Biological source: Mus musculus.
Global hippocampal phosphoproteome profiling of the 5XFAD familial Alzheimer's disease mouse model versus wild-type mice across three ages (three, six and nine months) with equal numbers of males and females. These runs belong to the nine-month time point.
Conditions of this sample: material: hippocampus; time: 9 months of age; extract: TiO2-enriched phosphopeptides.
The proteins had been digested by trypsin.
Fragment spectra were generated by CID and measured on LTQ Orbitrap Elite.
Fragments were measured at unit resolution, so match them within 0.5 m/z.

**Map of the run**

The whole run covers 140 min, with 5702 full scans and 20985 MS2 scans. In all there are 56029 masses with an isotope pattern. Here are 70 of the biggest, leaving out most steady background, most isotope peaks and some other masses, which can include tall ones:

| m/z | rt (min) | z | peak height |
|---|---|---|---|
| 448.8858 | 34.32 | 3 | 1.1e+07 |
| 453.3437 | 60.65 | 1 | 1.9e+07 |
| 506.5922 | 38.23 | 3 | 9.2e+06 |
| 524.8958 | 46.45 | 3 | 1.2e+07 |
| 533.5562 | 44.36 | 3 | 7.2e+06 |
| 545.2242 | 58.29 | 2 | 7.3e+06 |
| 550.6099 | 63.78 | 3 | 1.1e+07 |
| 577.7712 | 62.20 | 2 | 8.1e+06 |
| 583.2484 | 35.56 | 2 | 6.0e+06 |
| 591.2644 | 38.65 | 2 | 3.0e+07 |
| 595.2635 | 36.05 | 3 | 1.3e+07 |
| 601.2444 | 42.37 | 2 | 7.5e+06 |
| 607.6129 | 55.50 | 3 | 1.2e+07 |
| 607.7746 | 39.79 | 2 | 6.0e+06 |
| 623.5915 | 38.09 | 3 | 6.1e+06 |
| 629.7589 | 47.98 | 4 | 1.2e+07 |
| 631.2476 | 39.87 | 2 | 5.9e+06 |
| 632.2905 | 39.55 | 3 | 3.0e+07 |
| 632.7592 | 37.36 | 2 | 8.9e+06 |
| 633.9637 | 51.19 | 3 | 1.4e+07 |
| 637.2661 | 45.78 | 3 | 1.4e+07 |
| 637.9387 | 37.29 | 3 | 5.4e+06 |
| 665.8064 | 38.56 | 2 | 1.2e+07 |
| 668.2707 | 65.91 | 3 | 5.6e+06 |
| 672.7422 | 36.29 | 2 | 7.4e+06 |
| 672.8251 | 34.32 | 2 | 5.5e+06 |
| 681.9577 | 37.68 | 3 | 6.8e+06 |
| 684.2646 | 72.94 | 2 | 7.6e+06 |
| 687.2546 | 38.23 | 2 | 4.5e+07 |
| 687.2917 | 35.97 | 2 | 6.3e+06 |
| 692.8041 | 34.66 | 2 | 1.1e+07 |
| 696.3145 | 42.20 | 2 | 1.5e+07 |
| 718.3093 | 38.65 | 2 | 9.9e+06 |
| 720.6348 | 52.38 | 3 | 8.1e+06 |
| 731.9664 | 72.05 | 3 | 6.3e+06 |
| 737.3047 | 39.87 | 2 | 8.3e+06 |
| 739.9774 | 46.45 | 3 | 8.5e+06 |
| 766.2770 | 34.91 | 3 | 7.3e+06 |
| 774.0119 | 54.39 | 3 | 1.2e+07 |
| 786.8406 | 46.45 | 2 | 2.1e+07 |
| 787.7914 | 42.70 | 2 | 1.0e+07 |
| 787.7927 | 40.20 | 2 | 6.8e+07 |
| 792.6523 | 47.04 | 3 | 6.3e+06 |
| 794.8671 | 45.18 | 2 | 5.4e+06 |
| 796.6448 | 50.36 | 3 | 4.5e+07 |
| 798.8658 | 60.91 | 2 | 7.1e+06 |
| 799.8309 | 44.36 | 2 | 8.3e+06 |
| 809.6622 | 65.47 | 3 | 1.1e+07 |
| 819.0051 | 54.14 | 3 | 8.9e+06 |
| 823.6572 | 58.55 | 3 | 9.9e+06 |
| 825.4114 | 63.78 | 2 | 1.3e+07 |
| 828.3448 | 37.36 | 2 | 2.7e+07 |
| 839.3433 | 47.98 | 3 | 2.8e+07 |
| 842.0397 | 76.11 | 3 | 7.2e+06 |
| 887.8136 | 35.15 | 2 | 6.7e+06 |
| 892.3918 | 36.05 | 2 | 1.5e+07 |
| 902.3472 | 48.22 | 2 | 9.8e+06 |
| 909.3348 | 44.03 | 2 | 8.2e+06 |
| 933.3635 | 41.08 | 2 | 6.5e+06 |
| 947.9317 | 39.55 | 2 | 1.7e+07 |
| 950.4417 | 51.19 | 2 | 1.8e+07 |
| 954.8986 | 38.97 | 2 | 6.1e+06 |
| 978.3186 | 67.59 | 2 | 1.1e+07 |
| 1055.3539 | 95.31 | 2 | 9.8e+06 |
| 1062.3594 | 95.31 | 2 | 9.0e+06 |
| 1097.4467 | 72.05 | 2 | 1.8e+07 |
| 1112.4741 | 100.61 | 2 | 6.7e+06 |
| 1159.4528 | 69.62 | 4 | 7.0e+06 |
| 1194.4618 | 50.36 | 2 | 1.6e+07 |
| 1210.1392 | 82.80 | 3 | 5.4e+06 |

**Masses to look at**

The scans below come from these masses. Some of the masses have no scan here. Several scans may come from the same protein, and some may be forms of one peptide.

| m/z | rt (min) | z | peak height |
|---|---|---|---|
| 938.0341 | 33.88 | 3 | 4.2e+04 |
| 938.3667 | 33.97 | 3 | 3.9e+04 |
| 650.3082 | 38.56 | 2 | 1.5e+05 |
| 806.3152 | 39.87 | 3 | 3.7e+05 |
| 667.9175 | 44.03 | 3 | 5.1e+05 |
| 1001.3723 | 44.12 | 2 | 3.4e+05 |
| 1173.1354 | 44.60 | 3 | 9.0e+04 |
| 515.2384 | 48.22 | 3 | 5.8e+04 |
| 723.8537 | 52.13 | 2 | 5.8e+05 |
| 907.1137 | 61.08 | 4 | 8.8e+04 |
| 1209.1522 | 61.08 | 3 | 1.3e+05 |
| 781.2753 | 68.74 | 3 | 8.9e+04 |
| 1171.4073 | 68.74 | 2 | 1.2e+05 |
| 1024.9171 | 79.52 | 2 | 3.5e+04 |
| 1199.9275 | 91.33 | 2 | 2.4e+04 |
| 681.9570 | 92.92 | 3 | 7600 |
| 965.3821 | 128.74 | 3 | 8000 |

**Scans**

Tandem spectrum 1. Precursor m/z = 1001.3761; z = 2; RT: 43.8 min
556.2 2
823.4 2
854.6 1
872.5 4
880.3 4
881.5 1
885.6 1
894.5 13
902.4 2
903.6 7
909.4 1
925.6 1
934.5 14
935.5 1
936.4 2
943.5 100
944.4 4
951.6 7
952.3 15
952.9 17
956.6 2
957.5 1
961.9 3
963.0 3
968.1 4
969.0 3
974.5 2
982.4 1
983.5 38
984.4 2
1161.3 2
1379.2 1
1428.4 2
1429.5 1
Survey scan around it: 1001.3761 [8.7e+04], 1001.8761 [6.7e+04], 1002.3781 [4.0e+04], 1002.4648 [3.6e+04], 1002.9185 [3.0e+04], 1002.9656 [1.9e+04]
Assignment: EEGT[Phospho]GESAGGS[Phospho]PARS[Phospho]LTR
How sure: outside chance, 30%
Could also be: EEGTGES[Phospho]AGGS[Phospho]PARS[Phospho]LTR (outside chance, 25%); none of these (uncertain, 45%)
The doubt is over which residue is modified.
Ions assigned for the leading candidate: 556.2: y4 | 872.5: y16++ | 952.3: precursor-H3PO4++ | 1428.4: b14-H2O

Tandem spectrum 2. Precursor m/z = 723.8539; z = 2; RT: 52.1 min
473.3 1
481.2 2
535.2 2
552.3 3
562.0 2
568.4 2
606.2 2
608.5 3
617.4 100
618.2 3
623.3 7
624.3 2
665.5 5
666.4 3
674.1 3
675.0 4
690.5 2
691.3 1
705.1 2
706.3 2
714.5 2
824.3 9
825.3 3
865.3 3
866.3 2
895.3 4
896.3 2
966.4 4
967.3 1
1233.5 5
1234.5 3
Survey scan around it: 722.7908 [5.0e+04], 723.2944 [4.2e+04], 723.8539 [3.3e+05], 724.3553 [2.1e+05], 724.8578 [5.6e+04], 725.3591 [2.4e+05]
Assignment: NVPGLAAPSS[Phospho]PTQK
How sure: favoured, 80%
Could also be: NVPGLAAPS[Phospho]SPTQK (outside chance, 20%)
The doubt is over which residue is modified.
Ions assigned for the leading candidate: 473.3: y4 | 481.2: b5 | 535.2: b6-NH3 | 552.3: b6 | 568.4: y12-H3PO4++ | 606.2: b7-NH3 | 617.4: y12++ | 623.3: b7 | 624.3: b7 isotope | 824.3: y7 | 825.3: y7 isotope | 895.3: y8 | 896.3: y8 isotope | 966.4: y9 | 967.3: y9 isotope | 1233.5: y12

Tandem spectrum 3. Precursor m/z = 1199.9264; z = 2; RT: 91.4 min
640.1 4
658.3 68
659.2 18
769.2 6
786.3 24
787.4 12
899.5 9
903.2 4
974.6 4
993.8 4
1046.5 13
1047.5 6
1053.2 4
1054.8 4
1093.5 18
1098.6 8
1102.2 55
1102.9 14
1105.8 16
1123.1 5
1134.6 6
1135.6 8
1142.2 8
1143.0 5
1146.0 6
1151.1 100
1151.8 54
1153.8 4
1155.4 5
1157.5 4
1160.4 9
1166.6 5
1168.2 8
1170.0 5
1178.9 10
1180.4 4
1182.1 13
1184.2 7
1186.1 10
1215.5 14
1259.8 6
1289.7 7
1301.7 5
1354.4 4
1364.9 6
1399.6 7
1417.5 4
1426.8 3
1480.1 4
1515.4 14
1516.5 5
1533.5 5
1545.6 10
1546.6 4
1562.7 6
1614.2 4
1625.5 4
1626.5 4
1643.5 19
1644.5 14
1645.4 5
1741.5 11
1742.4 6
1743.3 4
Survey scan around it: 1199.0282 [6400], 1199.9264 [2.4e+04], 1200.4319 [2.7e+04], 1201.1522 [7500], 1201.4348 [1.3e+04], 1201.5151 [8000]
Assignment: LS[Phospho]DC[Carbamidomethyl]S[Phospho]DYS[Phospho]GQFLQPEAWR
How sure: uncertain, 50%
Could also be: LSDC[Carbamidomethyl]S[Phospho]DY[Phospho]S[Phospho]GQFLQPEAWR (outside chance, 15%); LS[Phospho]DC[Carbamidomethyl]SDY[Phospho]S[Phospho]GQFLQPEAWR (outside chance, 15%); none of these (outside chance, 20%)
The doubt is over which residue is modified.
Ions assigned for the leading candidate: 658.3: y5 | 659.2: y5 isotope | 769.2: y6-NH3 | 786.3: y6 | 787.4: y6 isotope | 899.5: y7 | 903.2: b7-H3PO4 | 1046.5: y8 | 1047.5: y8 isotope | 1151.1: precursor-H3PO4++ | 1157.5: y9-NH3 | 1168.2: b8 | 1515.4: b12-H3PO4 | 1516.5: b12-H3PO4 isotope | 1643.5: b13-H3PO4 | 1644.5: b13-H3PO4 isotope | 1741.5: b13 | 1742.4: b13 isotope

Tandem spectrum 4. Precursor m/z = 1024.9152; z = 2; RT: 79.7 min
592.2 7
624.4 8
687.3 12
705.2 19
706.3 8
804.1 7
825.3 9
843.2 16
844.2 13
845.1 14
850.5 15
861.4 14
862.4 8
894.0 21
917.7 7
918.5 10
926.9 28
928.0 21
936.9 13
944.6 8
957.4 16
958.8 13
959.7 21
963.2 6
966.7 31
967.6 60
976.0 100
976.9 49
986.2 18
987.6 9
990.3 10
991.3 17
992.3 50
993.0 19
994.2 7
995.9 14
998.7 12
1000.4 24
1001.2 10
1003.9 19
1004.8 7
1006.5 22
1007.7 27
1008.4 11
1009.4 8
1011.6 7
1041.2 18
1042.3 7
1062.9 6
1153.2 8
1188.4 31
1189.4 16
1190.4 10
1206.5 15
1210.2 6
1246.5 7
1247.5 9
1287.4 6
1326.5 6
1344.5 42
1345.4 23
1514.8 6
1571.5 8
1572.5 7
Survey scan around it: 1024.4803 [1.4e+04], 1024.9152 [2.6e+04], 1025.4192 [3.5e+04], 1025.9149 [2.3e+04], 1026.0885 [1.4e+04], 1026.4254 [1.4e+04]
Assignment: DFSGAGGIGVFSES[Phospho]SSVAS[Phospho]K
How sure: outside chance, 20%
Could also be: DFSGAGGIGVFSES[Phospho]SS[Phospho]VASK (outside chance, 15%); DFSGAGGIGVFSESS[Phospho]SVAS[Phospho]K (outside chance, 15%); DFSGAGGIGVFSES[Phospho]S[Phospho]SVASK (outside chance, 15%); none of these (outside chance, 35%)
The doubt is over which residue is modified.
Ions assigned for the leading candidate: 592.2: b7 | 687.3: b8-H2O | 705.2: b8 | 706.3: b8 isotope | 825.3: y7 | 845.1: y18-H3PO4++ | 850.5: y17++ | 861.4: b10 | 862.4: b10 isotope | 894.0: y18++ | 918.5: y19-H3PO4++ | 967.6: y19++ | 976.0: precursor-H3PO4++ | 990.3: b11-H2O | 1008.4: b11 | 1009.4: b11 isotope | 1041.2: y9 | 1042.3: y9 isotope | 1188.4: y10 | 1206.5: b13-H2O | 1246.5: y12-H3PO4 | 1287.4: y11 | 1326.5: y12-H2O | 1344.5: y12 | 1345.4: y12 isotope | 1514.8: y14 | 1571.5: y15 | 1572.5: y15 isotope

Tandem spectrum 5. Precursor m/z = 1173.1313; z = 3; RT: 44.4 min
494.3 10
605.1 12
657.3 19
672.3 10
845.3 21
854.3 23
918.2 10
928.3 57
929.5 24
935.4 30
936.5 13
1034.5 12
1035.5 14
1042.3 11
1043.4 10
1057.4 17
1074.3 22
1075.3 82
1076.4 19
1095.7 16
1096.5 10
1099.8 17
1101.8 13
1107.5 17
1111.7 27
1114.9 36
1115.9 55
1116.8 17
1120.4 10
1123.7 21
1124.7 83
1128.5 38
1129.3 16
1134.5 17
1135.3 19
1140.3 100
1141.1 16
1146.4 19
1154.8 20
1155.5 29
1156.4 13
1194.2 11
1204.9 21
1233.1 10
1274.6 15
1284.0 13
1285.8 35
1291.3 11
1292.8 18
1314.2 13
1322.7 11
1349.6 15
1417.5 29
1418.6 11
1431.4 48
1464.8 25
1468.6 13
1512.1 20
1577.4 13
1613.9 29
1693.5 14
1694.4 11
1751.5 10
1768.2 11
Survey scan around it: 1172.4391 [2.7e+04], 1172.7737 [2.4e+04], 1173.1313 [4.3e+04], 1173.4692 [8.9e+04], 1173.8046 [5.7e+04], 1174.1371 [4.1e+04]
Assignment: no peptide assigned

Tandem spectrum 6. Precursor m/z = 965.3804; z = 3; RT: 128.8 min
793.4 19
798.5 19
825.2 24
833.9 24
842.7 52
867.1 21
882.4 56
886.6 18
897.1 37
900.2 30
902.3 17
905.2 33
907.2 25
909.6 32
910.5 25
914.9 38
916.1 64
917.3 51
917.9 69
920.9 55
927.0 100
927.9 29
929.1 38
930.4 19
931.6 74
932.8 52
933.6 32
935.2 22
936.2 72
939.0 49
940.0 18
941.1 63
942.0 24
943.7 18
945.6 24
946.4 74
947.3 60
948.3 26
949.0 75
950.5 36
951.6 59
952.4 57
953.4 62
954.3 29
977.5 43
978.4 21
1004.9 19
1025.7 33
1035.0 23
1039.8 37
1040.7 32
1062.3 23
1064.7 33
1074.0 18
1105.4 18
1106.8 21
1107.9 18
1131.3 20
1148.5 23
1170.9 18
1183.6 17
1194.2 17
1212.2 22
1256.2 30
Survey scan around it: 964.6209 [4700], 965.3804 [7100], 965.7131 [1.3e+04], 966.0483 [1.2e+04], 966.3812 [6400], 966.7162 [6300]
Assignment: AVNVSEESEWTENS[Phospho]FQGGQEDGGDDK
How sure: uncertain, 40%
Could also be: AVNVSEESEWT[Phospho]ENSFQGGQEDGGDDK (outside chance, 20%); AVNVS[Phospho]EESEWTENSFQGGQEDGGDDK (outside chance, 20%); AVNVSEES[Phospho]EWTENSFQGGQEDGGDDK (outside chance, 10%)
The doubt is over which residue is modified.
Ions assigned for the leading candidate: 882.4: y16++ | 977.5: y10 | 978.4: y10 isotope | 1039.8: y18++ | 1105.4: y11 | 1256.2: y22++

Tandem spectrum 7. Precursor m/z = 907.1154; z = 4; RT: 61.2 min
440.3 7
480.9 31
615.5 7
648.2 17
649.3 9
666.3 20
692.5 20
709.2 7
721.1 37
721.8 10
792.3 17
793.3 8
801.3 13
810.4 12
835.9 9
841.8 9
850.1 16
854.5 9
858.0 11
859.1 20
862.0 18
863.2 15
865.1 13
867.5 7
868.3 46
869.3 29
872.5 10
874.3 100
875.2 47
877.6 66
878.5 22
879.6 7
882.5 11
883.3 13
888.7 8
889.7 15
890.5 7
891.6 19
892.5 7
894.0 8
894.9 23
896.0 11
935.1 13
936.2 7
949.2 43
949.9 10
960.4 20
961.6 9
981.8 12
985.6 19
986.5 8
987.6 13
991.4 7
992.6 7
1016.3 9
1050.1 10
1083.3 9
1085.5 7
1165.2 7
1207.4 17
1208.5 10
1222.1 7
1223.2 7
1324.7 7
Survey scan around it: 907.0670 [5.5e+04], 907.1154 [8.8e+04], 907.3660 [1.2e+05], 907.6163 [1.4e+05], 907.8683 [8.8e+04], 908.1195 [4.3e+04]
Assignment: NSAYTEPGDSC[Carbamidomethyl]VDMETDPSEGPGPGDPAGGGT[Phospho]PPAR
How sure: probable, 90%
Ions assigned: 440.3: y4 | 480.9: y10++ | 615.5: y13++ | 648.2: b6-H2O | 649.3: b6-H2O isotope | 666.3: b6 | 692.5: y15++ | 721.1: y16++ | 792.3: y8 | 793.3: y8 isotope | 868.3: y19-H2O++ | 877.6: y19++ | 935.1: y20++ | 960.4: y10 | 985.6: y21++ or b18++ | 1050.1: y22++

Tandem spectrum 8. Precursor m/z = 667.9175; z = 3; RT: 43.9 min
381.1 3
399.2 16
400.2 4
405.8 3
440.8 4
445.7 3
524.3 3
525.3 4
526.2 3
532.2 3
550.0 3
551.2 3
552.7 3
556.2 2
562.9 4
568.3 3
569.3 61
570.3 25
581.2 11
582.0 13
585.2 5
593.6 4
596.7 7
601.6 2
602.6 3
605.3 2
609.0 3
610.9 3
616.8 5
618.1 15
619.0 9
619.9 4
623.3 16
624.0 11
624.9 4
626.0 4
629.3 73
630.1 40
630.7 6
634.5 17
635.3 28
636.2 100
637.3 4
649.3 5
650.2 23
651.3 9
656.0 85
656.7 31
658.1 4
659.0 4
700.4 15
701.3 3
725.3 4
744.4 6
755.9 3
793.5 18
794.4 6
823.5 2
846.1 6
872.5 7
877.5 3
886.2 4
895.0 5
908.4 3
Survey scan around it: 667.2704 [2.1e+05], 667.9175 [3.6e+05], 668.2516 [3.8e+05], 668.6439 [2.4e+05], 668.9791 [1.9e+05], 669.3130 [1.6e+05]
Assignment: EEGTGES[Phospho]AGGS[Phospho]PARS[Phospho]LTR
How sure: favoured, 65%
Could also be: EEGTGES[Phospho]AGGS[Phospho]PARSLT[Phospho]R (outside chance, 20%)
The doubt is over which residue is modified.
Ions assigned for the leading candidate: 399.2: b4-H2O | 400.2: b4-H2O isotope | 556.2: y4 | 581.2: y10++ | 635.3: precursor-H3PO4+++ | 700.4: y12++ | 793.5: y14++

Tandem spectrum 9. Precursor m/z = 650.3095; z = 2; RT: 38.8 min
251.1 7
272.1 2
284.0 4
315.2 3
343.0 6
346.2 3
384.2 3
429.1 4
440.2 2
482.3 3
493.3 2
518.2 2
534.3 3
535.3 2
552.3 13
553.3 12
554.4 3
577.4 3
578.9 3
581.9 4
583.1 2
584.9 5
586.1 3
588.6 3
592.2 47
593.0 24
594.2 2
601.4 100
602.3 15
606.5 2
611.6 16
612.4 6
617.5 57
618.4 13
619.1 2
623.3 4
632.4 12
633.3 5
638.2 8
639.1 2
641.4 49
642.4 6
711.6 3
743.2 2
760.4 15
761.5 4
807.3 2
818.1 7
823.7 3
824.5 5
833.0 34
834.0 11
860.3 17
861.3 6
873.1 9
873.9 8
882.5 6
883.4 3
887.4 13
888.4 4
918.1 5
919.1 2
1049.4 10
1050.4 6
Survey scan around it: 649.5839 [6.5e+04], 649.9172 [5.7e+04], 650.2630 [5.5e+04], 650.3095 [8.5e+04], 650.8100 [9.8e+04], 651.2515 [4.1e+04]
Assignment: HLLETHSS[Phospho]PAK
How sure: probable, 95%
Ions assigned: 251.1: b2 | 315.2: y3 | 346.2: b3-H2O | 384.2: y4-H3PO4 | 482.3: y4 | 493.3: b4 | 601.4: precursor-H3PO4++ | 641.4: precursor-H2O++ | 807.3: y7 | 887.4: b8-H3PO4 | 888.4: b8-H3PO4 isotope | 1049.4: y9 | 1050.4: y9 isotope

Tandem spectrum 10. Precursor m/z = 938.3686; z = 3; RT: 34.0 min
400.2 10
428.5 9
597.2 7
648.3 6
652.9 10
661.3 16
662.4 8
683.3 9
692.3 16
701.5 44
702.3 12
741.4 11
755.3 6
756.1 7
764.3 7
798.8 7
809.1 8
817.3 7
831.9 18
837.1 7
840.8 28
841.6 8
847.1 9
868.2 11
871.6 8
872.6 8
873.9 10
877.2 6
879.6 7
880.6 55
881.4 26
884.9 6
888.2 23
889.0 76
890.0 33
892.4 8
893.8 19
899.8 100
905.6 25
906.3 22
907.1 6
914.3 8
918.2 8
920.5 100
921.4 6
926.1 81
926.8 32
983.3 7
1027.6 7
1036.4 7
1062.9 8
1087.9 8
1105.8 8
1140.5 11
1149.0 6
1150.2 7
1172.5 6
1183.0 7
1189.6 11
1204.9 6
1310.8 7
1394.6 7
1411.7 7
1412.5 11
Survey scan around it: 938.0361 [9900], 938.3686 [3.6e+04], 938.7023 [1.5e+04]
Assignment: GGGGNSSSSGSGSGSGSGSPSTGSS[Phospho]GSSSSPGAR at M+1
How sure: outside chance, 10%
Could also be: GGGGNSSSSGSGSGSGSGSPSTGSSGS[Phospho]SSSPGAR at M+1 (outside chance, 10%); GGGGNSSSSGSGSGSGSGSPSTGS[Phospho]SGSSSSPGAR at M+1 (outside chance, 10%); GGGGNSSSSGSGSGSGSGSPSTGSSGSSSS[Phospho]PGAR at M+1 (outside chance, 10%); none of these (uncertain, 60%)
The doubt is over which residue is modified.
Ions assigned for the leading candidate: 400.2: y4 | 661.3: y7 | 662.4: y7 isotope | 701.5: y15++ | 889.0: y20++ | 892.4: b12 | 905.6: precursor-H3PO4+++ | 920.5: b24++ | 1027.6: b27-H3PO4++ | 1036.4: b14 | 1183.0: y28-H2O++ | 1411.7: b19

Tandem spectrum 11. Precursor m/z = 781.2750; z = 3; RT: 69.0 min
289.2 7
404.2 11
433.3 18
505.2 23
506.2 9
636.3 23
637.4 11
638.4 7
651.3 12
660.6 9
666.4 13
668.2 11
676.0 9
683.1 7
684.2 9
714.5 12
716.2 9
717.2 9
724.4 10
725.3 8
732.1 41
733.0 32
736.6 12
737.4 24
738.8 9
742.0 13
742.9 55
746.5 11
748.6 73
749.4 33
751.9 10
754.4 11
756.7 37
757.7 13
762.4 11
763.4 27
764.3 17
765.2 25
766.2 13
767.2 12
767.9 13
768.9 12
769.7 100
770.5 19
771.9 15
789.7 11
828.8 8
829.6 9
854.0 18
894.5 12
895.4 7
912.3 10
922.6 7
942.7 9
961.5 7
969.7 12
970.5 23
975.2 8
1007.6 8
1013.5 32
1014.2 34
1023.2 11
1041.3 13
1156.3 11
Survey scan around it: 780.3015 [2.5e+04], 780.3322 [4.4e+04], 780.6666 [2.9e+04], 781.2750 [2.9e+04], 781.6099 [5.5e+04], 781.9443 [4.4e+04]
Assignment: QGS[Phospho]WEDEEDYEEEMTDNR
How sure: secure, 99%
Ions assigned: 289.2: y2 | 404.2: y3 | 505.2: y4 | 506.2: y4 isotope | 636.3: y5 | 637.4: y5 isotope | 651.3: y10++ or b10-H2O++ | 660.6: b10++ | 668.2: b5 | 676.0: b11-H3PO4++ | 748.6: precursor-H3PO4+++ | 765.2: y6 or b6-H2O | 854.0: b13++ | 894.5: y7 | 895.4: y7 isotope | 912.3: b7 | 969.7: b15++ | 1023.2: y8 or b8-H2O | 1041.3: b8 | 1156.3: b9

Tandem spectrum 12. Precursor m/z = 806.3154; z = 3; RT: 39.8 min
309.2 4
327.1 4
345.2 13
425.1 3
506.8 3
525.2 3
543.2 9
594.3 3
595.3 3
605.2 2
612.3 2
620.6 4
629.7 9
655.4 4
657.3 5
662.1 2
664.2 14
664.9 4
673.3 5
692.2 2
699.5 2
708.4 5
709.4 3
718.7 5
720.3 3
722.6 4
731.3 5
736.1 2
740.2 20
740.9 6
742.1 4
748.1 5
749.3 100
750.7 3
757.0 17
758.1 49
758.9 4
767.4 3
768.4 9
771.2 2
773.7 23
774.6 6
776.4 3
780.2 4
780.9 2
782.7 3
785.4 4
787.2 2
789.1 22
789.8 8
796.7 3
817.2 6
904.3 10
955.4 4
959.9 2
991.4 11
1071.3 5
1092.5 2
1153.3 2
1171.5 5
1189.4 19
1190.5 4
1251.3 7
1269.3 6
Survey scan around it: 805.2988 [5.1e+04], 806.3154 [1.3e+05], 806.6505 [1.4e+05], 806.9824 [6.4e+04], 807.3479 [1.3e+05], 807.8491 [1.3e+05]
Assignment: no confident match

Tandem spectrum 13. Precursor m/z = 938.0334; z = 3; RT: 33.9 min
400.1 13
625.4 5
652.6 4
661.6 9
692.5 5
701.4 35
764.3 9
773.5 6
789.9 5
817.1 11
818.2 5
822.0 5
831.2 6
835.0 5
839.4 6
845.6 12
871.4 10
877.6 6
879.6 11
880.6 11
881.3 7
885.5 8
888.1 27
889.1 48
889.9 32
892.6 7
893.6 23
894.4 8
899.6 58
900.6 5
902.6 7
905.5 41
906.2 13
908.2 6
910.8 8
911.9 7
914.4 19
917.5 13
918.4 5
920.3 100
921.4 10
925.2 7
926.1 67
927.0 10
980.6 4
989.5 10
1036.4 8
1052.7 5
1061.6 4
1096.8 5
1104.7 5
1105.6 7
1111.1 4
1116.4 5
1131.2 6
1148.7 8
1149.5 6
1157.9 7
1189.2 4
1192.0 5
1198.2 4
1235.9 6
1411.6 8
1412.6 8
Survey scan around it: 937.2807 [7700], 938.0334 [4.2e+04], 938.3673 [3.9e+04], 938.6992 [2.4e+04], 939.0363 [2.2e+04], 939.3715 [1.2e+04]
Assignment: GGGGNSSSSGSGSGSGSGSPSTGSSGSSSS[Phospho]PGAR
How sure: outside chance, 25%
Could also be: GGGGNSSSSGSGSGSGSGSPSTGSSGS[Phospho]SSSPGAR (outside chance, 20%); GGGGNSSSSGSGSGSGSGSPSTGS[Phospho]SGSSSSPGAR (outside chance, 15%); GGGGNSSSSGSGSGSGSGSPSTGSSGSS[Phospho]SSPGAR (outside chance, 10%); none of these (outside chance, 30%)
The doubt is over which residue is modified.
Ions assigned for the leading candidate: 400.1: y4 | 625.4: b17-H2O++ | 701.4: y15++ | 764.3: y17-H2O++ | 773.5: y17++ | 817.1: y18++ | 845.6: y19++ | 885.5: y9 | 889.1: y20++ | 905.5: precursor-H3PO4+++ | 917.5: y21++ | 989.5: y23++ | 1036.4: b14 or b27++ | 1061.6: y25++ | 1116.4: y12 | 1148.7: y27++ | 1157.9: b30-H3PO4++ | 1192.0: y28++ | 1411.6: b19 | 1412.6: b19 isotope

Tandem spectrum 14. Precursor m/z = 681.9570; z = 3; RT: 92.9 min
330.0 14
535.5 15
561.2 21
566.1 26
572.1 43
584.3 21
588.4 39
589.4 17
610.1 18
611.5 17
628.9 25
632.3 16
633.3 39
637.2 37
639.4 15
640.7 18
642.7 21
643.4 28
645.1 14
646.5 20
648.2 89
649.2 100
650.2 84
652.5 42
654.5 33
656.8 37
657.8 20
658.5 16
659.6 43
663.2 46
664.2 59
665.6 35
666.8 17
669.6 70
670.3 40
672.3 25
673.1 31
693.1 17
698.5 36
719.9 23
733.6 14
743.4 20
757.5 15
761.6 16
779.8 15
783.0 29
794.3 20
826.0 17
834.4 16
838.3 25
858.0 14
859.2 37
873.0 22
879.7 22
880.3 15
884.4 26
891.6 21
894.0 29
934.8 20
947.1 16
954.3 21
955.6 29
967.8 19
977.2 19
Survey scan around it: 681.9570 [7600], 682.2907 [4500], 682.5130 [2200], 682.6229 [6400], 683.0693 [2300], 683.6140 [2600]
Assignment: SS[Phospho]SS[Phospho]QGSLMEQISSVVTR at M+1
How sure: outside chance, 10%
Could also be: SS[Phospho]S[Phospho]SQGSLMEQISSVVTR at M+1 (outside chance, 10%); S[Phospho]SSS[Phospho]QGSLMEQISSVVTR at M+1 (outside chance, 10%); SSS[Phospho]S[Phospho]QGSLMEQISSVVTR at M+1 (outside chance, 10%); none of these (uncertain, 60%)
The doubt is over which residue is modified.
Ions assigned for the leading candidate: 561.2: y5 | 637.2: b5 | 648.2: y6 | 649.2: precursor-H3PO4+++ | 698.5: b12++ | 884.4: b16++ | 934.8: b17++

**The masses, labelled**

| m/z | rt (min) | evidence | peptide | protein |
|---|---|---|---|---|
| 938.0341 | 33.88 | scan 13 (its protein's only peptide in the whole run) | GGGGNSSSSGSGSGSGSGSPSTGSSGSSSS[Phospho]PGAR (only a guess) | Asph, if the peptide is right (rests on one peptide) |
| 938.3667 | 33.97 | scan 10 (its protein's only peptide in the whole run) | GGGGNSSSSGSGSGSGSGSPSTGSS[Phospho]GSSSSPGAR at M+1 (only a guess) | Asph, if the peptide is right (rests on one peptide) |
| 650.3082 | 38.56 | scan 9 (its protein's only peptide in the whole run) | HLLETHSS[Phospho]PAK | Aftph (rests on one peptide) |
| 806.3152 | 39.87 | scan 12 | no label | - |
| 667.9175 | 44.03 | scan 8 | EEGTGES[Phospho]AGGS[Phospho]PARS[Phospho]LTR (site uncertain) | Snph |
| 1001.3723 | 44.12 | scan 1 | EEGT[Phospho]GESAGGS[Phospho]PARS[Phospho]LTR (only a guess) | Snph, if the peptide is right |
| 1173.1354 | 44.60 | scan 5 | no label | - |
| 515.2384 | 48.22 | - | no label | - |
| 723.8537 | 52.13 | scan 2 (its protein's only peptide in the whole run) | NVPGLAAPSS[Phospho]PTQK (site uncertain) | Ppp6r2 (rests on one peptide) |
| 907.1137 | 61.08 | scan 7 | NSAYTEPGDSC[Carbamidomethyl]VDMETDPSEGPGPGDPAGGGT[Phospho]PPAR | Cacnb1 |
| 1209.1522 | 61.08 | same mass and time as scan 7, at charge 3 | NSAYTEPGDSC[Carbamidomethyl]VDMETDPSEGPGPGDPAGGGT[Phospho]PPAR | Cacnb1 |
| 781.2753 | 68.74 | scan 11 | QGS[Phospho]WEDEEDYEEEMTDNR | Cacnb1 |
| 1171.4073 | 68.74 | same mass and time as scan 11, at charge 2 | QGS[Phospho]WEDEEDYEEEMTDNR | Cacnb1 |
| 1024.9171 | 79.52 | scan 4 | DFSGAGGIGVFSES[Phospho]SSVAS[Phospho]K (only a guess) | Scn2a, if the peptide is right |
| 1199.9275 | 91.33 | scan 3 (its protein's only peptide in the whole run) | LS[Phospho]DC[Carbamidomethyl]S[Phospho]DYS[Phospho]GQFLQPEAWR (only a guess) | Cacng7, if the peptide is right (rests on one peptide) |
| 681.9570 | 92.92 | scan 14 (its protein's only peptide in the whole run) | SS[Phospho]SS[Phospho]QGSLMEQISSVVTR at M+1 (only a guess) | Grm5, if the peptide is right (rests on one peptide) |
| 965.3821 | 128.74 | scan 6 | AVNVSEESEWTENS[Phospho]FQGGQEDGGDDK (site uncertain) | Ppm1e |

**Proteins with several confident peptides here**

- Scans 7 and 11: 2 peptides of Voltage-dependent L-type calcium channel subunit beta-1 (Cacnb1, Q8R3Z5). These scans cover residues 509-562 of its 597 residues.